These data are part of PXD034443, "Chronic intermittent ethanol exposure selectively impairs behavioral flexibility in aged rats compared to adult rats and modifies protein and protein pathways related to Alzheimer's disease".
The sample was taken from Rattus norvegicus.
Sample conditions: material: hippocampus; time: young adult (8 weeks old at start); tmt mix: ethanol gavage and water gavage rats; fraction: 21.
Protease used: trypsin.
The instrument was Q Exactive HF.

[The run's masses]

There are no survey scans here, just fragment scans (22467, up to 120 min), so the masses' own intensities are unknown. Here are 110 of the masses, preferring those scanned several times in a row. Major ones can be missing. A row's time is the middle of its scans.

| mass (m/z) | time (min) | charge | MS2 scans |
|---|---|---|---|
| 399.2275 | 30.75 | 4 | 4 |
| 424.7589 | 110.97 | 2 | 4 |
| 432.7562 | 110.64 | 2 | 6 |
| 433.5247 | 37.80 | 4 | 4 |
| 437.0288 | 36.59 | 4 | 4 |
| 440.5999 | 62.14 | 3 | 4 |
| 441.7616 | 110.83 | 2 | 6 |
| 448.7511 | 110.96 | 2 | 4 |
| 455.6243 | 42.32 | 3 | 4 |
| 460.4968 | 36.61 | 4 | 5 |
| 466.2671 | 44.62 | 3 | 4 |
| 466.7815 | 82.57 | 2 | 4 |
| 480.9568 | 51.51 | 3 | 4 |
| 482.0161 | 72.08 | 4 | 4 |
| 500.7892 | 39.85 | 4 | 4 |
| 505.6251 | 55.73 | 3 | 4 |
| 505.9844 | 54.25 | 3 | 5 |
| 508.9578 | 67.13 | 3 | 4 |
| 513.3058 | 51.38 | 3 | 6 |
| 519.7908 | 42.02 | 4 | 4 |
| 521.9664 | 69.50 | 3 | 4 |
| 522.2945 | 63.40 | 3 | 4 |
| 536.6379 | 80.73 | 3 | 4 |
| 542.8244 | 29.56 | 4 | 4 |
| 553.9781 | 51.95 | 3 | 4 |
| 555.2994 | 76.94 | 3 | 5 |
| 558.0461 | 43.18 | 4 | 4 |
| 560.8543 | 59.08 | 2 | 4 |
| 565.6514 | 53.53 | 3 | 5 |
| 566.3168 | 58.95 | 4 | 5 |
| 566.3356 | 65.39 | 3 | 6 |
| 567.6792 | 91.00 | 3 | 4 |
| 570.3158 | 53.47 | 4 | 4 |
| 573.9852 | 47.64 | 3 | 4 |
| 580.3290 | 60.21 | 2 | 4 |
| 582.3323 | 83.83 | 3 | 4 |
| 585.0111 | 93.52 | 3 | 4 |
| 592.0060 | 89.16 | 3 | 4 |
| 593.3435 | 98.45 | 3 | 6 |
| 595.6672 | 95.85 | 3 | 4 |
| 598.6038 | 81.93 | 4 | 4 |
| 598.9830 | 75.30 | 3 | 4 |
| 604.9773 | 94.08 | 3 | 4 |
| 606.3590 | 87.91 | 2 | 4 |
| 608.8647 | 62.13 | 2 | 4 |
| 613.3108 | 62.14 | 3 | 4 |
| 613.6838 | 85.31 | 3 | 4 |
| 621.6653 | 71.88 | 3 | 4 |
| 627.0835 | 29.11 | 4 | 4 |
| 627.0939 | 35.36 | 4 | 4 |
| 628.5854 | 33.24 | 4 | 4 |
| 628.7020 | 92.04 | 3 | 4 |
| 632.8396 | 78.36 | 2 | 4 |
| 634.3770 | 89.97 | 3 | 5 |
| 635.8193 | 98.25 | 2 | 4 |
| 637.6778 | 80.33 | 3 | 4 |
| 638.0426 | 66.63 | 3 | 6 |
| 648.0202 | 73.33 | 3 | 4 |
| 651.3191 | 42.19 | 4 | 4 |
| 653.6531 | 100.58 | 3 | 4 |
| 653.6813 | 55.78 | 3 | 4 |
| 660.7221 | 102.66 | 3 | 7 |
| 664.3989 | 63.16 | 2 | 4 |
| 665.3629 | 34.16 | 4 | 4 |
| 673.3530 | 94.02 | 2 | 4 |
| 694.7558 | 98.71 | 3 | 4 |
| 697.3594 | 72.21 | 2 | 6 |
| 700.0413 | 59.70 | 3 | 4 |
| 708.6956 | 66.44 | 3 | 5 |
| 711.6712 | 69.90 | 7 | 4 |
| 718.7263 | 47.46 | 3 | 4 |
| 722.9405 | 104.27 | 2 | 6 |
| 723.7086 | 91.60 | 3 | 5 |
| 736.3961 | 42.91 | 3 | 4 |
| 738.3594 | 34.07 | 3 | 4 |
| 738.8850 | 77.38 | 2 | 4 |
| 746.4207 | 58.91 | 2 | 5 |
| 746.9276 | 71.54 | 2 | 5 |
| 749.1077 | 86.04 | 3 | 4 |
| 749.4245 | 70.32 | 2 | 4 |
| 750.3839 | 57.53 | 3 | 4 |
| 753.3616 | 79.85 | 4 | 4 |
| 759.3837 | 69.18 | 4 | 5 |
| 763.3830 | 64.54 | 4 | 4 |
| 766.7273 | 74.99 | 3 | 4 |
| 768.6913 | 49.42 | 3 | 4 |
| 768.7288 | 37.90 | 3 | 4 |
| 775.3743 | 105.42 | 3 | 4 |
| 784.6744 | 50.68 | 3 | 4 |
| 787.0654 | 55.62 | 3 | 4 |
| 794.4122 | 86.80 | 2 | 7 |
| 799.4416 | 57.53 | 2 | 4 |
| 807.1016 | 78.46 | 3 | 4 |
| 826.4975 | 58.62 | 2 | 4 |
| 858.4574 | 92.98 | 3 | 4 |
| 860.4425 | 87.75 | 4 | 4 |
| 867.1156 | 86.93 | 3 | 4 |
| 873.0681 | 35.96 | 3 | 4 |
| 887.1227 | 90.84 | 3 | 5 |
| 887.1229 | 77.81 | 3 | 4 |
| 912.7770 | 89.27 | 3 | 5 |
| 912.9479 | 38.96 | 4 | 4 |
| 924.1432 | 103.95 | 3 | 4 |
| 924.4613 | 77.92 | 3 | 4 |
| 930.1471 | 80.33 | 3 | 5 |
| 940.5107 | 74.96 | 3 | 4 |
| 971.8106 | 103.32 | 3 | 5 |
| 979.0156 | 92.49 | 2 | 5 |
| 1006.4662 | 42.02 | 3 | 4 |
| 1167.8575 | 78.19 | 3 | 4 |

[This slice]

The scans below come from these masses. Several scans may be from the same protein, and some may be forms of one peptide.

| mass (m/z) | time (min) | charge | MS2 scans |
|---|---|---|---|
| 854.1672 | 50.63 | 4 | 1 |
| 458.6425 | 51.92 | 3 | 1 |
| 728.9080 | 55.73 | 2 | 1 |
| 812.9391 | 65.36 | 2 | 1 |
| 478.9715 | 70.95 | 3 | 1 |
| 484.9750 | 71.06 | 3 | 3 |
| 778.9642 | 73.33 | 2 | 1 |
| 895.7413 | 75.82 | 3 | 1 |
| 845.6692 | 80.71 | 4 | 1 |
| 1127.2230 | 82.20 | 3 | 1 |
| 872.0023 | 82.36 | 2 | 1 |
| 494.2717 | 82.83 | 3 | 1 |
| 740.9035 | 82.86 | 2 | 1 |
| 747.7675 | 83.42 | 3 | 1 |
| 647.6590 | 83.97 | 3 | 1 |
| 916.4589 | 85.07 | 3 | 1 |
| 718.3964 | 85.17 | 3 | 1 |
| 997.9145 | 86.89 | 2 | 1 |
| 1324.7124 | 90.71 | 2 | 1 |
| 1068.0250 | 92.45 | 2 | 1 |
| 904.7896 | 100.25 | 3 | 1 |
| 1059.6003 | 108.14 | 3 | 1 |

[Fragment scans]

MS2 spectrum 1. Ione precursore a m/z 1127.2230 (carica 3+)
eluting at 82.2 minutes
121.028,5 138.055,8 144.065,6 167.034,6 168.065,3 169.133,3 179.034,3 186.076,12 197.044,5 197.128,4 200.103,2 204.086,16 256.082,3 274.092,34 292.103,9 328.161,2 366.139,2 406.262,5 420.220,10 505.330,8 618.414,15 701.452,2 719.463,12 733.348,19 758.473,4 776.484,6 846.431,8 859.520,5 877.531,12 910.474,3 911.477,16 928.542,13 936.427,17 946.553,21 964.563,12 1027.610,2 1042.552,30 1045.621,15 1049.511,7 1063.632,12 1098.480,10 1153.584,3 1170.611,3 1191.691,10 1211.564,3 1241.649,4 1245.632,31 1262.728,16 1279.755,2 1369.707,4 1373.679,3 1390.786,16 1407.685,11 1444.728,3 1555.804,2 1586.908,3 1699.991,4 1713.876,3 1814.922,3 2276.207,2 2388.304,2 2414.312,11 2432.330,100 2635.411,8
Explained peaks: 420.220 = y4 | 733.348 = y7 | 846.431 = y8 | 1042.552 = y10 | 1170.611 = y11 | 1241.649 = y12 | 1369.707 = y13 | 1555.804 = y15 | 1713.876 = y17 | 1814.922 = y18 | 406.262 = b1 | 505.330 = b2 | 618.414 = b3 | 719.463 = b4 | 776.484 = b5 | 877.531 = b6 | 964.563 = b7 | 1063.632 = b8 | 1191.691 = b9 | 1262.728 = b10 | 1390.786 = b11 | 1586.908 = b13 | 1699.991 = b14 | 1153.584 = y11-NH3 | 701.452 = b4-H2O | 758.473 = b5-H2O | 859.520 = b6-H2O | 946.553 = b7-H2O | 1045.621 = b8-H2O | 138.055 = oxonium HexNAc fragment | 144.065 = oxonium HexNAc fragment | 168.065 = oxonium HexNAc-2H2O | 186.076 = oxonium HexNAc-H2O | 204.086 = oxonium HexNAc | 274.092 = oxonium NeuAc-H2O | 292.103 = oxonium NeuAc | 366.139 = oxonium HexHexNAc | 2432.330 = Y0 | 2635.411 = Y1 | 169.133 = internal-PV-CO | 197.128 = internal-PV | 200.103 = internal-QA | 328.161 = internal-QAQ
Proposed peptide: [TMTpro]-TVLTGTSVQAQPVLPTDSASR + O-linked sugar of composition HexNAc1Hex1NeuAc2 (+947.323 Da) (site open) - fairly confident

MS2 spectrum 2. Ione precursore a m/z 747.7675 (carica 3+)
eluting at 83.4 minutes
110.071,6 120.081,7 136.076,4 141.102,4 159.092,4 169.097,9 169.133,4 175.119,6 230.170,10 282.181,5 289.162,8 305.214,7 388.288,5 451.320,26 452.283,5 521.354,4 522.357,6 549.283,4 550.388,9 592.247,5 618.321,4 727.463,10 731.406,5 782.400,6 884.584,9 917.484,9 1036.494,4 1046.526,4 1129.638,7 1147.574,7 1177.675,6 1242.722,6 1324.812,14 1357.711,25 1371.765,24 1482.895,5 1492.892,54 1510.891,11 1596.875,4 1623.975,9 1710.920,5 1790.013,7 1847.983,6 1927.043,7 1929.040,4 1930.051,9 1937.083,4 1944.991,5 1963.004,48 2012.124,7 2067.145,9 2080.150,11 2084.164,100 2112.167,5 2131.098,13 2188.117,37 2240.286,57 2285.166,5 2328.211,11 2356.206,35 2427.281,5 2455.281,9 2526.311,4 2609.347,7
Explained peaks: 175.119 = y1 | 289.162 = y2 | 618.321 = y5 | 731.406 = y6 | 917.484 = y7 | 1046.526 = y8 | 1147.574 = y9 | 1357.711 = y11 | 1790.013 = y12 | 452.283 = b1 | 884.584 = b2 | 1324.812 = b6 | 1510.891 = b7 | 1623.975 = b8 | 1492.892 = b7-H2O | 1482.895 = a7 | 120.081 = immonium F | 159.092 = immonium W | 305.214 = intact tag
Proposed peptide: [TMTpro]-FK[TMTpro]PLTEWLVTENR - confident

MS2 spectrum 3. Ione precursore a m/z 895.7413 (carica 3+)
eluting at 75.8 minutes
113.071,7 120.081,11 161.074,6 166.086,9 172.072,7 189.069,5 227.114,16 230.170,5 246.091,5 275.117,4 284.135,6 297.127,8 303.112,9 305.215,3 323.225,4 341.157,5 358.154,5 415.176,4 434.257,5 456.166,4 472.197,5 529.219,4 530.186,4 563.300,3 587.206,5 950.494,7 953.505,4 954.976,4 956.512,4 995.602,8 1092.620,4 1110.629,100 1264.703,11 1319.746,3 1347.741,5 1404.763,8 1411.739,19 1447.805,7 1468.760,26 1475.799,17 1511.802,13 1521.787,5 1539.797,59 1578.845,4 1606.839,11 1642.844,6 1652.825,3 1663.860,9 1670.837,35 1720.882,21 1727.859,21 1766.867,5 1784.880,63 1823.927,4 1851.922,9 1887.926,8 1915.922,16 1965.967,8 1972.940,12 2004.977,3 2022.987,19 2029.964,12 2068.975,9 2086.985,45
Explained peaks: 166.086 = y1 | 297.127 = y2 | 434.257 = b1 | 563.300 = b2 | 995.602 = b3 | 1110.629 = b4 | 1264.703 = b6 | 1411.739 = b7 | 1468.760 = b8 | 1539.797 = b9 | 1670.837 = b10 | 1727.859 = b11 | 1784.880 = b12 | 1915.922 = b13 | 1972.940 = b14 | 2029.964 = b15 | 2086.985 = b16 | 1092.620 = b4-H2O | 1347.741 = b7-CH4SO | 1404.763 = b8-CH4SO | 1475.799 = b9-CH4SO | 1521.787 = b9-H2O | 1606.839 = b10-CH4SO | 1652.825 = b10-H2O | 1663.860 = b11-CH4SO | 1720.882 = b12-CH4SO | 1766.867 = b12-H2O | 1851.922 = b13-CH4SO | 1965.967 = b15-CH4SO | 2022.987 = b16-CH4SO | 2068.975 = b16-H2O | 1511.802 = a9 | 1642.844 = a10 | 1887.926 = a13 | 161.074 = internal-MG-CO | 172.072 = internal-GGG | 189.069 = internal-MG | 246.091 = internal-MGG | 303.112 = internal-GGMG | 120.081 = immonium F | 305.215 = intact tag
Proposed peptide: [TMTpro]-EEK[TMTpro]DPGM[Oxidation]GAMGGMGGGMGGGMF - confident

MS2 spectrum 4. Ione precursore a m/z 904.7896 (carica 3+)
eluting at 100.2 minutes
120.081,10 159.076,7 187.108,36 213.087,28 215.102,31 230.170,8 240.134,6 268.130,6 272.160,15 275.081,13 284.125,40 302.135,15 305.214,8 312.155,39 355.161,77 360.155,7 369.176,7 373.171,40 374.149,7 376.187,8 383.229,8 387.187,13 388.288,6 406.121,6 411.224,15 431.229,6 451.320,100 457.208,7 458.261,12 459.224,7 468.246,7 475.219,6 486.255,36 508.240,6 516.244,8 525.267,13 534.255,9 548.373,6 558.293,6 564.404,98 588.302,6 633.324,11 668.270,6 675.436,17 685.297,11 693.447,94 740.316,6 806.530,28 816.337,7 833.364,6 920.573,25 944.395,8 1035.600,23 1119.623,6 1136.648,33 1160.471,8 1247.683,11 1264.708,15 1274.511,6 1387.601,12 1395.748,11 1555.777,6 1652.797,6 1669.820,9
Explained peaks: 451.320 = y1 | 564.404 = y2 | 693.447 = y3 | 806.530 = y4 | 920.573 = y5 | 1035.600 = y6 | 1136.648 = y7 | 1264.708 = y8 | 1395.748 = y9 | 1555.777 = y10 | 1669.820 = y11 | 215.102 = b2 | 302.135 = b3 | 373.171 = b4 | 486.255 = b5 | 633.324 = b6 | 675.436 = y3-H2O | 1119.623 = y7-NH3 | 1247.683 = y8-NH3 | 1652.797 = y11-NH3 | 284.125 = b3-H2O | 355.161 = b4-H2O | 468.246 = b5-H2O | 187.108 = a2 | 458.261 = a5 | 159.076 = internal-SA | 213.087 = internal-PD | 272.160 = internal-SAL | 275.081 = internal-NC[Carbamidomethyl] | 312.155 = internal-PDV | 360.155 = internal-FPD | 374.149 = internal-VNC[Carbamidomethyl] | 406.121 = internal-NC[Carbamidomethyl]M | 411.224 = internal-PDVV | 459.224 = internal-FPDV | 525.267 = internal-PDVVN | 685.297 = internal-PDVVNC[Carbamidomethyl] | 120.081 = immonium F | 305.214 = intact tag
Proposed peptide: DVSALFPDVVNC[Carbamidomethyl]MQTDNLELK[TMTpro] - confident

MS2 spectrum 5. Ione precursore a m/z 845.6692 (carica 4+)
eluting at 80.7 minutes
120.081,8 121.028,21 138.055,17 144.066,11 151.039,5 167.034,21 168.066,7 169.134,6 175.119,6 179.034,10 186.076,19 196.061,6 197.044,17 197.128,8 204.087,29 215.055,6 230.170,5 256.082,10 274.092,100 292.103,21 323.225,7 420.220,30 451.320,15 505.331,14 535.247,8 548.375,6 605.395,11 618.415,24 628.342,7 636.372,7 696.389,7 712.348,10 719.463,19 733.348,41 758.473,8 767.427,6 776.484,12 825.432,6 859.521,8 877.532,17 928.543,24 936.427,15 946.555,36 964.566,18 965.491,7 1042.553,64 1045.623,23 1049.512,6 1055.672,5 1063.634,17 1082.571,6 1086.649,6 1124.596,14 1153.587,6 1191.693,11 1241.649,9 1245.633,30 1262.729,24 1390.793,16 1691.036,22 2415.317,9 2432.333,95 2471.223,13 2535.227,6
Explained peaks: 175.119 = y1 | 420.220 = y4 | 535.247 = y5 | 733.348 = y7 | 1042.553 = y10 | 1241.649 = y12 | 505.331 = b2 | 618.415 = b3 | 719.463 = b4 | 776.484 = b5 | 877.532 = b6 | 964.566 = b7 | 1063.634 = b8 | 1191.693 = b9 | 1262.729 = b10 | 1390.793 = b11 | 1153.587 = y11-NH3 | 758.473 = b5-H2O | 859.521 = b6-H2O | 946.555 = b7-H2O | 1045.623 = b8-H2O | 138.055 = oxonium HexNAc fragment | 144.066 = oxonium HexNAc fragment | 168.066 = oxonium HexNAc-2H2O | 186.076 = oxonium HexNAc-H2O | 204.087 = oxonium HexNAc | 274.092 = oxonium NeuAc-H2O | 292.103 = oxonium NeuAc | 2432.333 = Y0 | 169.134 = internal-PV-CO | 197.128 = internal-PV
Proposed peptide: [TMTpro]-TVLTGTSVQAQPVLPTDSASR with O-linked sugar of composition HexNAc1Hex1NeuAc2 (+947.323 Da); the site is not settled - fairly confident

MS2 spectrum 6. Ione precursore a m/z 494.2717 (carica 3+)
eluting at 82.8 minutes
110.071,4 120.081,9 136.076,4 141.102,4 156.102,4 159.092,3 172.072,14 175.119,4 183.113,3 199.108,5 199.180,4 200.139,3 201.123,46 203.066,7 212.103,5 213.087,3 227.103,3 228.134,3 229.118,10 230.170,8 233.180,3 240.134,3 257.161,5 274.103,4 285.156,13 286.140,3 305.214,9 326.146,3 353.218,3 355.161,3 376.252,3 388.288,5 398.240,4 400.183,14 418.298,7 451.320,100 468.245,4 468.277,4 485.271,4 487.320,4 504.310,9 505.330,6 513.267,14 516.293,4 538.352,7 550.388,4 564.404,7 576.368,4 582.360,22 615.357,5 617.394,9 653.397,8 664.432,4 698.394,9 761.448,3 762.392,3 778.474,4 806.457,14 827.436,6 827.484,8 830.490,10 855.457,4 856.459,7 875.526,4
Explained peaks: 451.320 = y1 | 582.360 = y2 | 653.397 = y3 | 855.457 = y5 | 229.118 = b2 | 286.140 = b3 | 400.183 = b4 | 513.267 = b5 | 201.123 = a2 | 485.271 = a5 | 172.072 = internal-GN | 200.139 = internal-NI-CO | 203.066 = internal-SD | 228.134 = internal-NI | 274.103 = internal-SDA | 285.156 = internal-IGN | 398.240 = internal-IGNI | 305.214 = intact tag
Proposed peptide: DIGNIISDAMK[TMTpro] - confident

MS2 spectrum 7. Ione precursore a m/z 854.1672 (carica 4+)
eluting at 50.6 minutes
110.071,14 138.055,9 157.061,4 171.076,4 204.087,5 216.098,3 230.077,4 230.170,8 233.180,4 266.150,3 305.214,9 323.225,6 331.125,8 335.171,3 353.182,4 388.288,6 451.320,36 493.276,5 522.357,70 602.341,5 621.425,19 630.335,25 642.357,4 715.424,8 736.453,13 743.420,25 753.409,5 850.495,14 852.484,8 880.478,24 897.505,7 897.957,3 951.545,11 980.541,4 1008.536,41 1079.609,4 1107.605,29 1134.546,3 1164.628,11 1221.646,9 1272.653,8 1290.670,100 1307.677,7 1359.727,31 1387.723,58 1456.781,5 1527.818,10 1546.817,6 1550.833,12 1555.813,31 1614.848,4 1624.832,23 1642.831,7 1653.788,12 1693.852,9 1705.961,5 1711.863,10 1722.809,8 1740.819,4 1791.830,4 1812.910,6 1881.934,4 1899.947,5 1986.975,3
Explained peaks: 451.320 = y1 | 522.357 = y2 | 621.425 = y3 | 736.453 = y4 | 850.495 = y5 | 951.545 = y6 | 493.276 = b2 | 630.335 = b3 | 743.420 = b4 | 880.478 = b5 | 1008.536 = b6 | 1107.605 = b7 | 1164.628 = b8 | 1221.646 = b9 | 1653.788 = b13 | 1740.819 = b14 | 1290.670 = b10-H3PO4 | 1387.723 = b11-H3PO4 | 1555.813 = b13-H3PO4 | 1642.831 = b14-H3PO4 | 1722.809 = b14-H2O | 602.341 = a3 | 715.424 = a4 | 852.484 = a5 | 980.541 = a6 | 1079.609 = a7 | 216.098 = internal-TN | 230.077 = internal-ND | 266.150 = internal-PPA | 331.125 = internal-TND | 353.182 = internal-PPAS | 110.071 = immonium H | 305.214 = intact tag
Proposed peptide: [TMTpro]-GMHIHQVGGS[Phospho]PPASSTSSC[Carbamidomethyl]SLTNDVAK[TMTpro] - fairly confident

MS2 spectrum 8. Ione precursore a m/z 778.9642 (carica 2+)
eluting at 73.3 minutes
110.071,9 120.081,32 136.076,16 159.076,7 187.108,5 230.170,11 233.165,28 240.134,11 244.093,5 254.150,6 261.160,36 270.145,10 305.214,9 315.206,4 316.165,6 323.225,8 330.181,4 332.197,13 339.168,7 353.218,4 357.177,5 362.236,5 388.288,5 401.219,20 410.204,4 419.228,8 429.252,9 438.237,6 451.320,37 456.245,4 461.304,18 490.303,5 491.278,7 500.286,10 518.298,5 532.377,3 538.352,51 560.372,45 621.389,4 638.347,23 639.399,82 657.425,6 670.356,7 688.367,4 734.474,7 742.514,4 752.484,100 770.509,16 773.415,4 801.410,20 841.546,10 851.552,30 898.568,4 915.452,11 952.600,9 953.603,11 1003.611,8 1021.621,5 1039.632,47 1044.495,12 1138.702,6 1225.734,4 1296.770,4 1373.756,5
Explained peaks: 451.320 = y1 | 538.352 = y2 | 639.399 = y3 | 752.484 = y4 | 851.552 = y5 | 952.600 = y6 | 1039.632 = y7 | 1138.702 = y8 | 1225.734 = y9 | 1296.770 = y10 | 261.160 = b2 | 332.197 = b3 | 419.228 = b4 | 518.298 = b5 | 621.389 = y3-H2O | 734.474 = y4-H2O | 1021.621 = y7-H2O | 401.219 = b4-H2O | 500.286 = b5-H2O | 688.367 = b7-H2O | 233.165 = a2 | 490.303 = a5 | 159.076 = internal-AS | 187.108 = internal-SV | 120.081 = immonium F | 305.214 = intact tag | 953.603 = y6 13C
Proposed peptide: FLASVSTVLTSK[TMTpro] - confident

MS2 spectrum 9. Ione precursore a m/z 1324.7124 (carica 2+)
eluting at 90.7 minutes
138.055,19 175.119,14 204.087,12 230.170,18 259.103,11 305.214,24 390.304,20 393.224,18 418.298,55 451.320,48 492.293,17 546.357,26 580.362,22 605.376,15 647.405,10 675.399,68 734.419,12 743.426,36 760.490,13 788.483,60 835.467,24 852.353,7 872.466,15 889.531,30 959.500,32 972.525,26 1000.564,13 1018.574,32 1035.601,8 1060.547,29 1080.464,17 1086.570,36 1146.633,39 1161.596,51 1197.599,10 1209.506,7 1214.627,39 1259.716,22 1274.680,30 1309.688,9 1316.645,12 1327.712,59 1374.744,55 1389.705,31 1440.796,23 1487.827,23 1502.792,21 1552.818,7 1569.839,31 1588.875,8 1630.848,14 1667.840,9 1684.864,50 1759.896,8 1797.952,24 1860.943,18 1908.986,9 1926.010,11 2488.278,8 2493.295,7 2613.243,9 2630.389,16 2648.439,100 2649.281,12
Explained peaks: 451.320 = y1 | 580.362 = y2 | 743.426 = y3 | 872.466 = y4 | 959.500 = y5 | 1060.547 = y6 | 1161.596 = y7 | 1274.680 = y8 | 1389.705 = y9 | 1502.792 = y10 | 1630.848 = y11 | 1759.896 = y12 | 1860.943 = y13 | 418.298 = b1 | 546.357 = b2 | 675.399 = b3 | 788.483 = b4 | 889.531 = b5 | 1018.574 = b6 | 1146.633 = b7 | 1259.716 = b8 | 1374.744 = b9 | 1487.827 = b10 | 1588.875 = b11 | 1000.564 = b6-H2O | 390.304 = a1 | 647.405 = a3 | 760.490 = a4 | 305.214 = intact tag
Proposed peptide: [TMTpro]-IQEITEQLDITTSEYEK[TMTpro] - confident

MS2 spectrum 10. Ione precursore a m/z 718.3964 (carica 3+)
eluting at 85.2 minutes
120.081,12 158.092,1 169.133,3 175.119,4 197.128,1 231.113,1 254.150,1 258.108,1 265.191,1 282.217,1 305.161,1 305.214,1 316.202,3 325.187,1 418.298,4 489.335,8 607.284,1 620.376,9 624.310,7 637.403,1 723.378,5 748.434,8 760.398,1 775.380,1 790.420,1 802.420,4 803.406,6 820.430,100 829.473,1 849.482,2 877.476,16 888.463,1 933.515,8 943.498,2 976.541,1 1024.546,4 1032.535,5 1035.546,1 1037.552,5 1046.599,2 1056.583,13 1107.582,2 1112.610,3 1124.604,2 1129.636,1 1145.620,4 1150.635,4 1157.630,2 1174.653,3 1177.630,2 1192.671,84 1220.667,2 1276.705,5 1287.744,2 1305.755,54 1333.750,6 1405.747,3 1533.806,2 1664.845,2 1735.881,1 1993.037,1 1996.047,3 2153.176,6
Explained peaks: 175.119 = y1 | 624.310 = y6 | 723.378 = y7 | 820.430 = y8 | 933.515 = y9 | 1046.599 = y10 | 1177.630 = y11 | 1276.705 = y12 | 1405.747 = y13 | 1533.806 = y14 | 1664.845 = y15 | 1735.881 = y16 | 418.298 = b1 | 489.335 = b2 | 620.376 = b3 | 748.434 = b4 | 877.476 = b5 | 976.541 = b6 | 1107.582 = b7 | 1220.667 = b8 | 1333.750 = b9 | 158.092 = y1-NH3 | 305.161 = y2-NH3 | 607.284 = y6-NH3 | 802.420 = y8-H2O | 803.406 = y8-NH3 | 849.482 = a5 | 1192.671 = a8 | 1305.755 = a9 | 2153.176 = p | 169.133 = internal-PV-CO | 197.128 = internal-PV | 254.150 = internal-PVG | 258.108 = internal-QE | 325.187 = internal-PVGA | 120.081 = immonium F | 305.214 = intact tag
Proposed peptide: [TMTpro]-LAMQEVMILPVGASSFR - leaning

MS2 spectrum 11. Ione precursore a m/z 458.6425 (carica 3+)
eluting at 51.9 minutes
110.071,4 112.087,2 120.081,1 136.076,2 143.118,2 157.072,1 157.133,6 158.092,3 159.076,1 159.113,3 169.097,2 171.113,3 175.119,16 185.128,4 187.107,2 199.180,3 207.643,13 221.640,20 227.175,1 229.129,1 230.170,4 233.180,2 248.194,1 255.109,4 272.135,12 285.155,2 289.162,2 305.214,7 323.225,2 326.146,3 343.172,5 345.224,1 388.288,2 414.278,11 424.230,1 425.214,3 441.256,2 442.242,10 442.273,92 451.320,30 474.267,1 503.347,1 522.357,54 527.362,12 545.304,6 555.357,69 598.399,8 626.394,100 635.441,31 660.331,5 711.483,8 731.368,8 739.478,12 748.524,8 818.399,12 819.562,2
Explained peaks: 451.320 = y1 | 522.357 = y2 | 635.441 = y3 | 748.524 = y4 | 819.562 = y5 | 442.273 = b1 | 221.640 = b1++ | 555.357 = b2 | 626.394 = b3 | 739.478 = b4 | 414.278 = a1 | 527.362 = a2 | 598.399 = a3 | 711.483 = a4 | 157.133 = internal-LA-CO | 185.128 = internal-LA | 199.180 = internal-IL-CO | 227.175 = internal-IL | 110.071 = immonium H | 305.214 = intact tag
Proposed peptide: [TMTpro]-HLAILAK[TMTpro] - confident

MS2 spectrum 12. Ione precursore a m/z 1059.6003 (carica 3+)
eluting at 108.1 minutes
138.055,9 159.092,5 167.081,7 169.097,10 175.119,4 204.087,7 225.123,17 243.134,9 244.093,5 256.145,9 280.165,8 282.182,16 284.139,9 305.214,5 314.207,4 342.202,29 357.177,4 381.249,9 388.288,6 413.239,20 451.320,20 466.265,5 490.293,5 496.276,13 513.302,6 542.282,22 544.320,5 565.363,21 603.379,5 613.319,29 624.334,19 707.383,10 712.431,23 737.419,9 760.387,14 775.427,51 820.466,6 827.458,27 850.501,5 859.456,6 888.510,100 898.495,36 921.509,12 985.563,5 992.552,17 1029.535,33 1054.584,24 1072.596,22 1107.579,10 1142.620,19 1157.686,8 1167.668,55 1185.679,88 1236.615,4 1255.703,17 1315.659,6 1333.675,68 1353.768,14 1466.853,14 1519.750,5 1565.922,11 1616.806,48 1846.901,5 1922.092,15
Explained peaks: 451.320 = y1 | 565.363 = y2 | 712.431 = y3 | 827.458 = y4 | 898.495 = y5 | 1029.535 = y6 | 1142.620 = y7 | 1255.703 = y8 | 490.293 = b2 | 603.379 = b3 | 775.427 = b5 | 888.510 = b6 | 985.563 = b7 | 1072.596 = b8 | 1185.679 = b9 | 1353.768 = b11 | 1466.853 = b12 | 1565.922 = b13 | 1922.092 = b16 | 1054.584 = b8-H2O | 1167.668 = b9-H2O | 1157.686 = a9 | 169.097 = internal-PA | 244.093 = internal-DQ | 282.182 = internal-LPA | 357.177 = internal-DQI | 381.249 = internal-PALV | 466.265 = internal-PSLPA | 496.276 = internal-PALVD | 624.334 = internal-PALVDQ | 305.214 = intact tag
Proposed peptide: [TMTpro]-ANLGDLPSLPALVDQILLMADFNK[TMTpro] - confident

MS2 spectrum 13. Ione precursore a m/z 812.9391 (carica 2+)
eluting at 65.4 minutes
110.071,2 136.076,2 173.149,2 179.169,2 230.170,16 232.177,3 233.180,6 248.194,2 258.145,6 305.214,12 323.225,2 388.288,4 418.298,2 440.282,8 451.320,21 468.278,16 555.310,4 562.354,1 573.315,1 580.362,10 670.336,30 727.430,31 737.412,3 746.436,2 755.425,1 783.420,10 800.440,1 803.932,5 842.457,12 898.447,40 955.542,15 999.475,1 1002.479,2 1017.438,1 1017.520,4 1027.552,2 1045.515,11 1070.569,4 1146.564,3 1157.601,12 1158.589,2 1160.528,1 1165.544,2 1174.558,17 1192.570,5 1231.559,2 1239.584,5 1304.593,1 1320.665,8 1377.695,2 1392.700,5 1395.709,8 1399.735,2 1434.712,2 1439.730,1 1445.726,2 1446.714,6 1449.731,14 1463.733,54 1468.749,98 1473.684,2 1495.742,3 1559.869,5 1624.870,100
Explained peaks: 451.320 = y1 | 580.362 = y2 | 727.430 = y3 | 842.457 = y4 | 955.542 = y5 | 1070.569 = y6 | 1157.601 = y7 | 468.278 = b1 | 555.310 = b2 | 670.336 = b3 | 783.420 = b4 | 898.447 = b5 | 1045.515 = b6 | 1174.558 = b7 | 562.354 = y2-H2O | 440.282 = a1 | 755.425 = a4 | 1017.520 = a6 | 1146.564 = a7 | 803.932 = p-H2O++ | 1624.870 = p | 136.076 = immonium Y | 305.214 = intact tag
Proposed peptide: [TMTpro]-YSDLDFEK[TMTpro] - confident

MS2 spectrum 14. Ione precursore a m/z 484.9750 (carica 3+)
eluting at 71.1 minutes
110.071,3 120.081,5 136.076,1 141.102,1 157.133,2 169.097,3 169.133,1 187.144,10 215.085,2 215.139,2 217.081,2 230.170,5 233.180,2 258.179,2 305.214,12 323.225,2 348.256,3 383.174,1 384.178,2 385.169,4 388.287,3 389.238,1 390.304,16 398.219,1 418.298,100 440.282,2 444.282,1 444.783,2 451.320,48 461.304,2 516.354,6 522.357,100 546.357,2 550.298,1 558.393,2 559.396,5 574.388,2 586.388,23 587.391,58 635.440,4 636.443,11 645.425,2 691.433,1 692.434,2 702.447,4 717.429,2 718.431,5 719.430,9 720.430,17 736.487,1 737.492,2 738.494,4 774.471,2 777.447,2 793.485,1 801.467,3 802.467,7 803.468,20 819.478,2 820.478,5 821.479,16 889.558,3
Explained peaks: 451.320 = y1 | 522.357 = y2 | 635.440 = y3 | 736.487 = y4 | 418.298 = b1 | 586.388 = b3 | 717.429 = b4 | 390.304 = a1 | 558.393 = a3 | 141.102 = internal-PA-CO | 169.097 = internal-PA | 187.144 = internal-TI-CO | 215.139 = internal-TI | 305.214 = intact tag
Proposed peptide: [TMTpro]-IPAMTIAK[TMTpro] - confident

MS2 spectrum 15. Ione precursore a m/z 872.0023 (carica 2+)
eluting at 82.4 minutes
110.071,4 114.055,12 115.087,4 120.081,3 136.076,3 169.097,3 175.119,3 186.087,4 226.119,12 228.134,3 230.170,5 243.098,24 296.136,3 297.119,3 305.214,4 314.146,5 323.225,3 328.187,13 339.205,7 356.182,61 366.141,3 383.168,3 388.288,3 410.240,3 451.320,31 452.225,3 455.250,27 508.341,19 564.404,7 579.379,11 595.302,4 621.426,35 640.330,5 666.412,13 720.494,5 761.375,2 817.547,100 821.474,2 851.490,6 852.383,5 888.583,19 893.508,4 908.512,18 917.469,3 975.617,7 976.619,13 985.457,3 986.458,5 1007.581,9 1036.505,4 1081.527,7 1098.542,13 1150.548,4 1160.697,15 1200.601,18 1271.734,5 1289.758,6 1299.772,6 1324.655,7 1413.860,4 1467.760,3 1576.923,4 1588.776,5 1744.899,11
Explained peaks: 451.320 = y1 | 564.404 = y2 | 621.426 = y3 | 720.494 = y4 | 817.547 = y5 | 888.583 = y6 | 975.617 = y7 | 1160.697 = y9 | 114.055 = b1 | 243.098 = b2 | 356.182 = b3 | 455.250 = b4 | 640.330 = b6 | 1271.734 = y10-NH3 | 328.187 = a3 | 169.097 = internal-AP | 186.087 = internal-QG | 228.134 = internal-VQ | 314.146 = internal-QGQ | 305.214 = intact tag
Proposed peptide: [Acetyl]-AELVQGQSAPVGLK[TMTpro] - confident

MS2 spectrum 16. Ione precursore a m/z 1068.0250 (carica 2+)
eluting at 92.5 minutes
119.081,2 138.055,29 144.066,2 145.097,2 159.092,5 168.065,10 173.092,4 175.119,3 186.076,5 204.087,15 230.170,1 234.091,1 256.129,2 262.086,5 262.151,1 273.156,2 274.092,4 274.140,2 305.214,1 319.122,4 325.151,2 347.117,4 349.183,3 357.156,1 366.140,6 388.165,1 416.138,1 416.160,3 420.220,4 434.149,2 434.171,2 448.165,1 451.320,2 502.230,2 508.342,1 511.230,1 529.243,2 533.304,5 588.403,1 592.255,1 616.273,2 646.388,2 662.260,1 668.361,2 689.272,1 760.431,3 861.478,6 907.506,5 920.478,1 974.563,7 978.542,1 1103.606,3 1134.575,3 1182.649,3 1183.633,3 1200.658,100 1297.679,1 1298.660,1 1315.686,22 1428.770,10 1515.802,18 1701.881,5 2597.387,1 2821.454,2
Explained peaks: 175.119 = y1 | 262.151 = y2 | 349.183 = y3 | 420.220 = y4 | 533.304 = y5 | 646.388 = y6 | 760.431 = y7 | 861.478 = y8 | 974.563 = y9 | 1103.606 = y10 | 1200.658 = y11 | 1315.686 = y12 | 1428.770 = y13 | 1515.802 = y14 | 1701.881 = y15 | 173.092 = b2 | 274.140 = b3 | 434.171 = b4 | 1182.649 = y11-H2O | 1183.633 = y11-NH3 | 1297.679 = y12-H2O | 1298.660 = y12-NH3 | 256.129 = b3-H2O | 416.160 = b4-H2O | 689.272 = b6-H2O | 145.097 = a2 | 234.091 = internal-TC[Carbamidomethyl]-CO | 262.086 = internal-TC[Carbamidomethyl] | 319.122 = internal-C[Carbamidomethyl]W-CO | 347.117 = internal-C[Carbamidomethyl]W | 416.138 = internal-C[Carbamidomethyl]WS-H2O | 434.149 = internal-C[Carbamidomethyl]WS | 448.165 = internal-TC[Carbamidomethyl]W | 502.230 = internal-WSLD | 668.361 = internal-PELTNI | 159.092 = immonium W
Proposed peptide: TATC[Carbamidomethyl]WSLDPELTNILASSR - confident

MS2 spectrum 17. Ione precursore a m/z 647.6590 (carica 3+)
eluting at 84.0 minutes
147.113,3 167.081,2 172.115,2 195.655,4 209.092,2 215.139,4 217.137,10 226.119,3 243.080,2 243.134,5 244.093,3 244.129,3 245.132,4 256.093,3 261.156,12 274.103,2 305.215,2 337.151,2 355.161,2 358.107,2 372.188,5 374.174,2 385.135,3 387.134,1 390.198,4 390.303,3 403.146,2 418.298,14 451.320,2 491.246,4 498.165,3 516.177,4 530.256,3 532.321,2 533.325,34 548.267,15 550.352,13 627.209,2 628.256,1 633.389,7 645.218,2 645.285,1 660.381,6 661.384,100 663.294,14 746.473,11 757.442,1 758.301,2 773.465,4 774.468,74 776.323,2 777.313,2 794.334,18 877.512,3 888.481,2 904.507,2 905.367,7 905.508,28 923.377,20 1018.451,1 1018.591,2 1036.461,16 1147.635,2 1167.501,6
Explained peaks: no assignments
Proposed peptide: unknown

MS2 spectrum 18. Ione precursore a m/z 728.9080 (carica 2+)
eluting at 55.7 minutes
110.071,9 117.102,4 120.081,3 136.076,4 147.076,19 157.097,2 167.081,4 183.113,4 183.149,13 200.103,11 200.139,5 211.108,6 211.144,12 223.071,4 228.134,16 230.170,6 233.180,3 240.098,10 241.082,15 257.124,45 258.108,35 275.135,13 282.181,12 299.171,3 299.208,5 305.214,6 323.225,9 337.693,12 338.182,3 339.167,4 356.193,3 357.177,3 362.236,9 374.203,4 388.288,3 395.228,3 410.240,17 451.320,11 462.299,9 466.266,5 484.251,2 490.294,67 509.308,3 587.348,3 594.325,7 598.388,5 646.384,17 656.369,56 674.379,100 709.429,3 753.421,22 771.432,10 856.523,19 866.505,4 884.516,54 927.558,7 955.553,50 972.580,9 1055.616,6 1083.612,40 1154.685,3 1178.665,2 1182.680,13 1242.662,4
Explained peaks: 147.076 = y1 | 275.135 = y2 | 374.203 = y3 | 362.236 = b1 | 490.294 = b2 | 587.348 = b3 | 674.379 = b4 | 771.432 = b5 | 884.516 = b6 | 955.553 = b7 | 1083.612 = b8 | 1182.680 = b9 | 257.124 = y2-H2O | 258.108 = y2-NH3 | 356.193 = y3-H2O | 357.177 = y3-NH3 | 484.251 = y4-H2O | 656.369 = b4-H2O | 753.421 = b5-H2O | 866.505 = b6-H2O | 462.299 = a2 | 646.384 = a4 | 856.523 = a6 | 927.558 = a7 | 1055.616 = a8 | 1154.685 = a9 | 183.149 = internal-PL-CO | 200.103 = internal-AQ | 200.139 = internal-QV-CO | 211.144 = internal-PL | 228.134 = internal-QV | 282.181 = internal-PLA | 299.171 = internal-AQV | 395.228 = internal-PSPL | 410.240 = internal-PLAQ | 466.266 = internal-PSPLA | 509.308 = internal-PLAQV | 594.325 = internal-PSPLAQ | 305.214 = intact tag
Proposed peptide: [TMTpro]-GQPSPLAQVQQ - confident

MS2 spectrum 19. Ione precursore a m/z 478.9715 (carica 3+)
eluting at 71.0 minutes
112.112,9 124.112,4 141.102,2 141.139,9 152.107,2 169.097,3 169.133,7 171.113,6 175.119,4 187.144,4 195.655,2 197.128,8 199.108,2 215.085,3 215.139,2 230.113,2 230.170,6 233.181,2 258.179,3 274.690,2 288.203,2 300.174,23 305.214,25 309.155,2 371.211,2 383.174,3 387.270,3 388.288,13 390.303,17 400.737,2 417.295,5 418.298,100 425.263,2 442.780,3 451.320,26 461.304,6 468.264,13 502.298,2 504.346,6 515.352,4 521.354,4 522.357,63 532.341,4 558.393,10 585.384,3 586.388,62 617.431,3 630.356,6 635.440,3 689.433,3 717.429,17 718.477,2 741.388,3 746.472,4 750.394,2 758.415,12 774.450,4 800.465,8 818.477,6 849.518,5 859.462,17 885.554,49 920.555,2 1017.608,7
Relative to scan 14, this peptide measures about 18.01 Da lighter. Recurring here: scan 14's b1, b3, b4, y1, y2 and y3. Shifted by that mass: scan 14's y4 to 718.477.
Explained peaks: 451.320 = y1 | 522.357 = y2 | 635.440 = y3 | 718.477 = y4 | 849.518 = y5 | 425.263 = y5++ | 920.555 = y6 | 1017.608 = y7 | 418.298 = b1 | 515.352 = b2 | 586.388 = b3 | 717.429 = b4 | 800.465 = b5 | 504.346 = y2-H2O | 617.431 = y3-H2O | 390.303 = a1 | 558.393 = a3 | 689.433 = a4 | 141.102 = internal-PA-CO | 169.097 = internal-PA | 169.133 = internal-T[Dehydrated]I-CO | 197.128 = internal-T[Dehydrated]I | 215.085 = internal-MT[Dehydrated] | 383.174 = internal-PAMT[Dehydrated] | 305.214 = intact tag
Proposed peptide: [TMTpro]-IPAMT[Dehydrated]IAK[TMTpro] - fairly confident

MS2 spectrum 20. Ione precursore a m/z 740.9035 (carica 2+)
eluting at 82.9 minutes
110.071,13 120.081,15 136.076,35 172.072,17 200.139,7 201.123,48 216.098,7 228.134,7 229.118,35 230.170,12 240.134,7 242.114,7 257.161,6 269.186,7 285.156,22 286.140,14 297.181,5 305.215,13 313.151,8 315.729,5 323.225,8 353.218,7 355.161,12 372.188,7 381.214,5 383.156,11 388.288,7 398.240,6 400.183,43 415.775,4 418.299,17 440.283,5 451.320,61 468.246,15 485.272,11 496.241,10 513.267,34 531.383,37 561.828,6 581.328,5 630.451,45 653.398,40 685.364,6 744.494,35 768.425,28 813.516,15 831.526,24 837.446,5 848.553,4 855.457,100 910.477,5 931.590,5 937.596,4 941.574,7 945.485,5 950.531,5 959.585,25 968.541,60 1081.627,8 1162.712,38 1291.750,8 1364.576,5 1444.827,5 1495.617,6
Same neutral mass as scan 6, in a different charge state and at about the same time. Recurring here: scan 6's b2, b3, b4, b5, y1, y3 and y5.
Explained peaks: 451.320 = y1 | 653.398 = y3 | 768.425 = y4 | 855.457 = y5 | 968.541 = y6 | 1081.627 = y7 | 229.118 = b2 | 286.140 = b3 | 400.183 = b4 | 513.267 = b5 | 837.446 = y5-H2O | 950.531 = y6-H2O | 383.156 = b4-NH3 | 496.241 = b5-NH3 | 201.123 = a2 | 372.188 = a4 | 485.272 = a5 | 172.072 = internal-GN | 200.139 = internal-NI-CO | 228.134 = internal-NI | 285.156 = internal-IGN | 398.240 = internal-IGNI | 305.215 = intact tag
Proposed peptide: DIGNIISDAMK[TMTpro] - confident

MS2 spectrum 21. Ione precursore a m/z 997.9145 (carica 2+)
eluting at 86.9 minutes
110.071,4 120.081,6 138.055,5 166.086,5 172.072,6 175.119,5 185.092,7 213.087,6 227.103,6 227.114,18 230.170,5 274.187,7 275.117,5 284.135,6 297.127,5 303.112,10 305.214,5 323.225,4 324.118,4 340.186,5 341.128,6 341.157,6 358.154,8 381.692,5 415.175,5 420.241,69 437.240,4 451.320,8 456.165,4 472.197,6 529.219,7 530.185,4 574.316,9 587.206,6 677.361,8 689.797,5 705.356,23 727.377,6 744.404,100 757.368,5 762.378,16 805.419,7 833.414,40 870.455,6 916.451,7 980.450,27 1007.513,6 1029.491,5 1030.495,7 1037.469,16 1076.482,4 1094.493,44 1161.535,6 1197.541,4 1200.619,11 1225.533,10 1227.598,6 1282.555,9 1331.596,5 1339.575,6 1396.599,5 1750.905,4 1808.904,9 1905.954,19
Against scan 3, this peptide measures about 690.39 Da lighter. The peaks in common include that scan's y1 and y2. Moved by the same mass: scan 3's b4 to 420.241 (b1 here), b6 to 574.316 (b3 here), b10 to 980.450 (b7 here), b11 to 1037.469 (b8 here), b12 to 1094.493 (b9 here).
Explained peaks: 166.086 = y1 | 297.127 = y2 | 420.241 = b1 | 574.316 = b3 | 705.356 = b4 | 762.378 = b5 | 833.414 = b6 | 980.450 = b7 | 1037.469 = b8 | 1094.493 = b9 | 1225.533 = b10 | 1282.555 = b11 | 1339.575 = b12 | 1396.599 = b13 | 916.451 = b7-CH4SO | 1030.495 = b9-CH4SO | 1076.482 = b9-H2O | 1161.535 = b10-CH4SO | 677.361 = a4 | 805.419 = a6 | 1197.541 = a10 | 172.072 = internal-GGG | 303.112 = internal-GGMG | 120.081 = immonium F | 305.214 = intact tag
Proposed peptide: [TMTpro]-DPGMGAM[Oxidation]GGMGGGMGGGMF - confident

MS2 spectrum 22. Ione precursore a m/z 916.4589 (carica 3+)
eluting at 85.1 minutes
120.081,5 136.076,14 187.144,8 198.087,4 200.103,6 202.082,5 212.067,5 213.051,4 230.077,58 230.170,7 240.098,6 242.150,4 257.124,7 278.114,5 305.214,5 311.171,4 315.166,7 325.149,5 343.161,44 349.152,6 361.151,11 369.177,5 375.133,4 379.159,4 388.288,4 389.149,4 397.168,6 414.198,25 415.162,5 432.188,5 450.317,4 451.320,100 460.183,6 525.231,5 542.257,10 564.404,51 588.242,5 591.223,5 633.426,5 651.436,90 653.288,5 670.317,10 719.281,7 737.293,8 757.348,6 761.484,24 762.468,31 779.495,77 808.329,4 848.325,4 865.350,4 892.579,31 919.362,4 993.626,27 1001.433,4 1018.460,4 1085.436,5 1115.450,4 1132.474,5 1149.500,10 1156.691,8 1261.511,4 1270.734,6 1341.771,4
Explained peaks: 451.320 = y1 | 564.404 = y2 | 651.436 = y3 | 779.495 = y4 | 892.579 = y5 | 993.626 = y6 | 1156.691 = y7 | 1270.734 = y8 | 1341.771 = y9 | 230.077 = b2 | 343.161 = b3 | 414.198 = b4 | 542.257 = b5 | 670.317 = b6 | 757.348 = b7 | 1018.460 = b9 | 1149.500 = b10 | 633.426 = y3-H2O | 761.484 = y4-H2O | 762.468 = y4-NH3 | 212.067 = b2-H2O | 213.051 = b2-NH3 | 325.149 = b3-H2O | 397.168 = b4-NH3 | 525.231 = b5-NH3 | 653.288 = b6-NH3 | 1001.433 = b9-NH3 | 1132.474 = b10-NH3 | 1261.511 = b11-NH3 | 202.082 = a2 | 315.166 = a3 | 200.103 = internal-AQ | 242.150 = internal-IQ | 257.124 = internal-QQ | 278.114 = internal-NY | 349.152 = internal-SFN | 361.151 = internal-NYT-H2O | 375.133 = internal-NME | 379.159 = internal-NYT | 389.149 = internal-MEQ | 460.183 = internal-MEQA | 120.081 = immonium F | 136.076 = immonium Y | 305.214 = intact tag
Proposed peptide: DNLAQQSFNMEQANYTIQSLK[TMTpro] - confident

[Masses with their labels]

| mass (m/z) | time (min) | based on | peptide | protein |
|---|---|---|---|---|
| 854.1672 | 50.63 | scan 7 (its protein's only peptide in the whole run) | [TMTpro]-GMHIHQVGGS[Phospho]PPASSTSSC[Carbamidomethyl]SLTNDVAK[TMTpro] | Rptor (rests on one peptide) |
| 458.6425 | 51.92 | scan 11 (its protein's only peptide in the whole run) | [TMTpro]-HLAILAK[TMTpro] | Txndc9 (rests on one peptide) |
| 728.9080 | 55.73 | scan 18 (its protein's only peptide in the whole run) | [TMTpro]-GQPSPLAQVQQ | Mapk8 (rests on one peptide) |
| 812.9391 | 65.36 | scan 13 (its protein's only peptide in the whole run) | [TMTpro]-YSDLDFEK[TMTpro] | Adgrb3 (rests on one peptide) |
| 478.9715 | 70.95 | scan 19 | [TMTpro]-IPAMT[Dehydrated]IAK[TMTpro] | Hspd1 |
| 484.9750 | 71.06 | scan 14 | [TMTpro]-IPAMTIAK[TMTpro] | Hspd1 |
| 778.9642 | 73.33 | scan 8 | FLASVSTVLTSK[TMTpro] | Hba1 (or a close relative) |
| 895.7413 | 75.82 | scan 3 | [TMTpro]-EEK[TMTpro]DPGM[Oxidation]GAMGGMGGGMGGGMF | Hspd1 |
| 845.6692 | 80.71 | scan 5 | [TMTpro]-TVLTGTSVQAQPVLPTDSASR plus O-linked sugar of composition HexNAc1Hex1NeuAc2 (+947.323 Da), site not determined | Bcan |
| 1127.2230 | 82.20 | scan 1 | [TMTpro]-TVLTGTSVQAQPVLPTDSASR and O-linked sugar of composition HexNAc1Hex1NeuAc2 (+947.323 Da), position not fixed by the fragments | Bcan |
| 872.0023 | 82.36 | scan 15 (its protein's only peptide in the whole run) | [Acetyl]-AELVQGQSAPVGLK[TMTpro] | Fubp3 (rests on one peptide) |
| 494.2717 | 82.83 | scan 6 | DIGNIISDAMK[TMTpro] | Hspd1 |
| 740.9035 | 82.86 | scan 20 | DIGNIISDAMK[TMTpro] | Hspd1 |
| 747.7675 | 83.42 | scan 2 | [TMTpro]-FK[TMTpro]PLTEWLVTENR | Ace |
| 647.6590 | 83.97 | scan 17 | unknown | - |
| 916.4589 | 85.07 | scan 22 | DNLAQQSFNMEQANYTIQSLK[TMTpro] | Chmp5 |
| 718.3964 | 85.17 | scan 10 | [TMTpro]-LAMQEVMILPVGASSFR (uncertain) | - |
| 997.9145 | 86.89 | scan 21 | [TMTpro]-DPGMGAM[Oxidation]GGMGGGMGGGMF | Hspd1 |
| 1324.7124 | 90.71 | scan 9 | [TMTpro]-IQEITEQLDITTSEYEK[TMTpro] | Hspd1 |
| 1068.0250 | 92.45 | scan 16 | TATC[Carbamidomethyl]WSLDPELTNILASSR | Ace |
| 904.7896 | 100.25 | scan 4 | DVSALFPDVVNC[Carbamidomethyl]MQTDNLELK[TMTpro] | Ap1b1 |
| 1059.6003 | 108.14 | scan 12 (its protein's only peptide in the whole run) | [TMTpro]-ANLGDLPSLPALVDQILLMADFNK[TMTpro] | Dipk1b (rests on one peptide) |

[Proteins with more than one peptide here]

- Scans 2 and 16: 2 peptides of Angiotensin-converting enzyme (Ace, P47820). These scans cover residues 168-186 and 1207-1219 of its 1313 residues.
- Scans 3, 6, 9, 14, 19, 20 and 21: 5 peptides of 60 kDa heat shock protein, mitochondrial (Hspd1, P63039). These scans cover residues 181-191, 371-387, 474-481 and 552-573 of its 573 residues.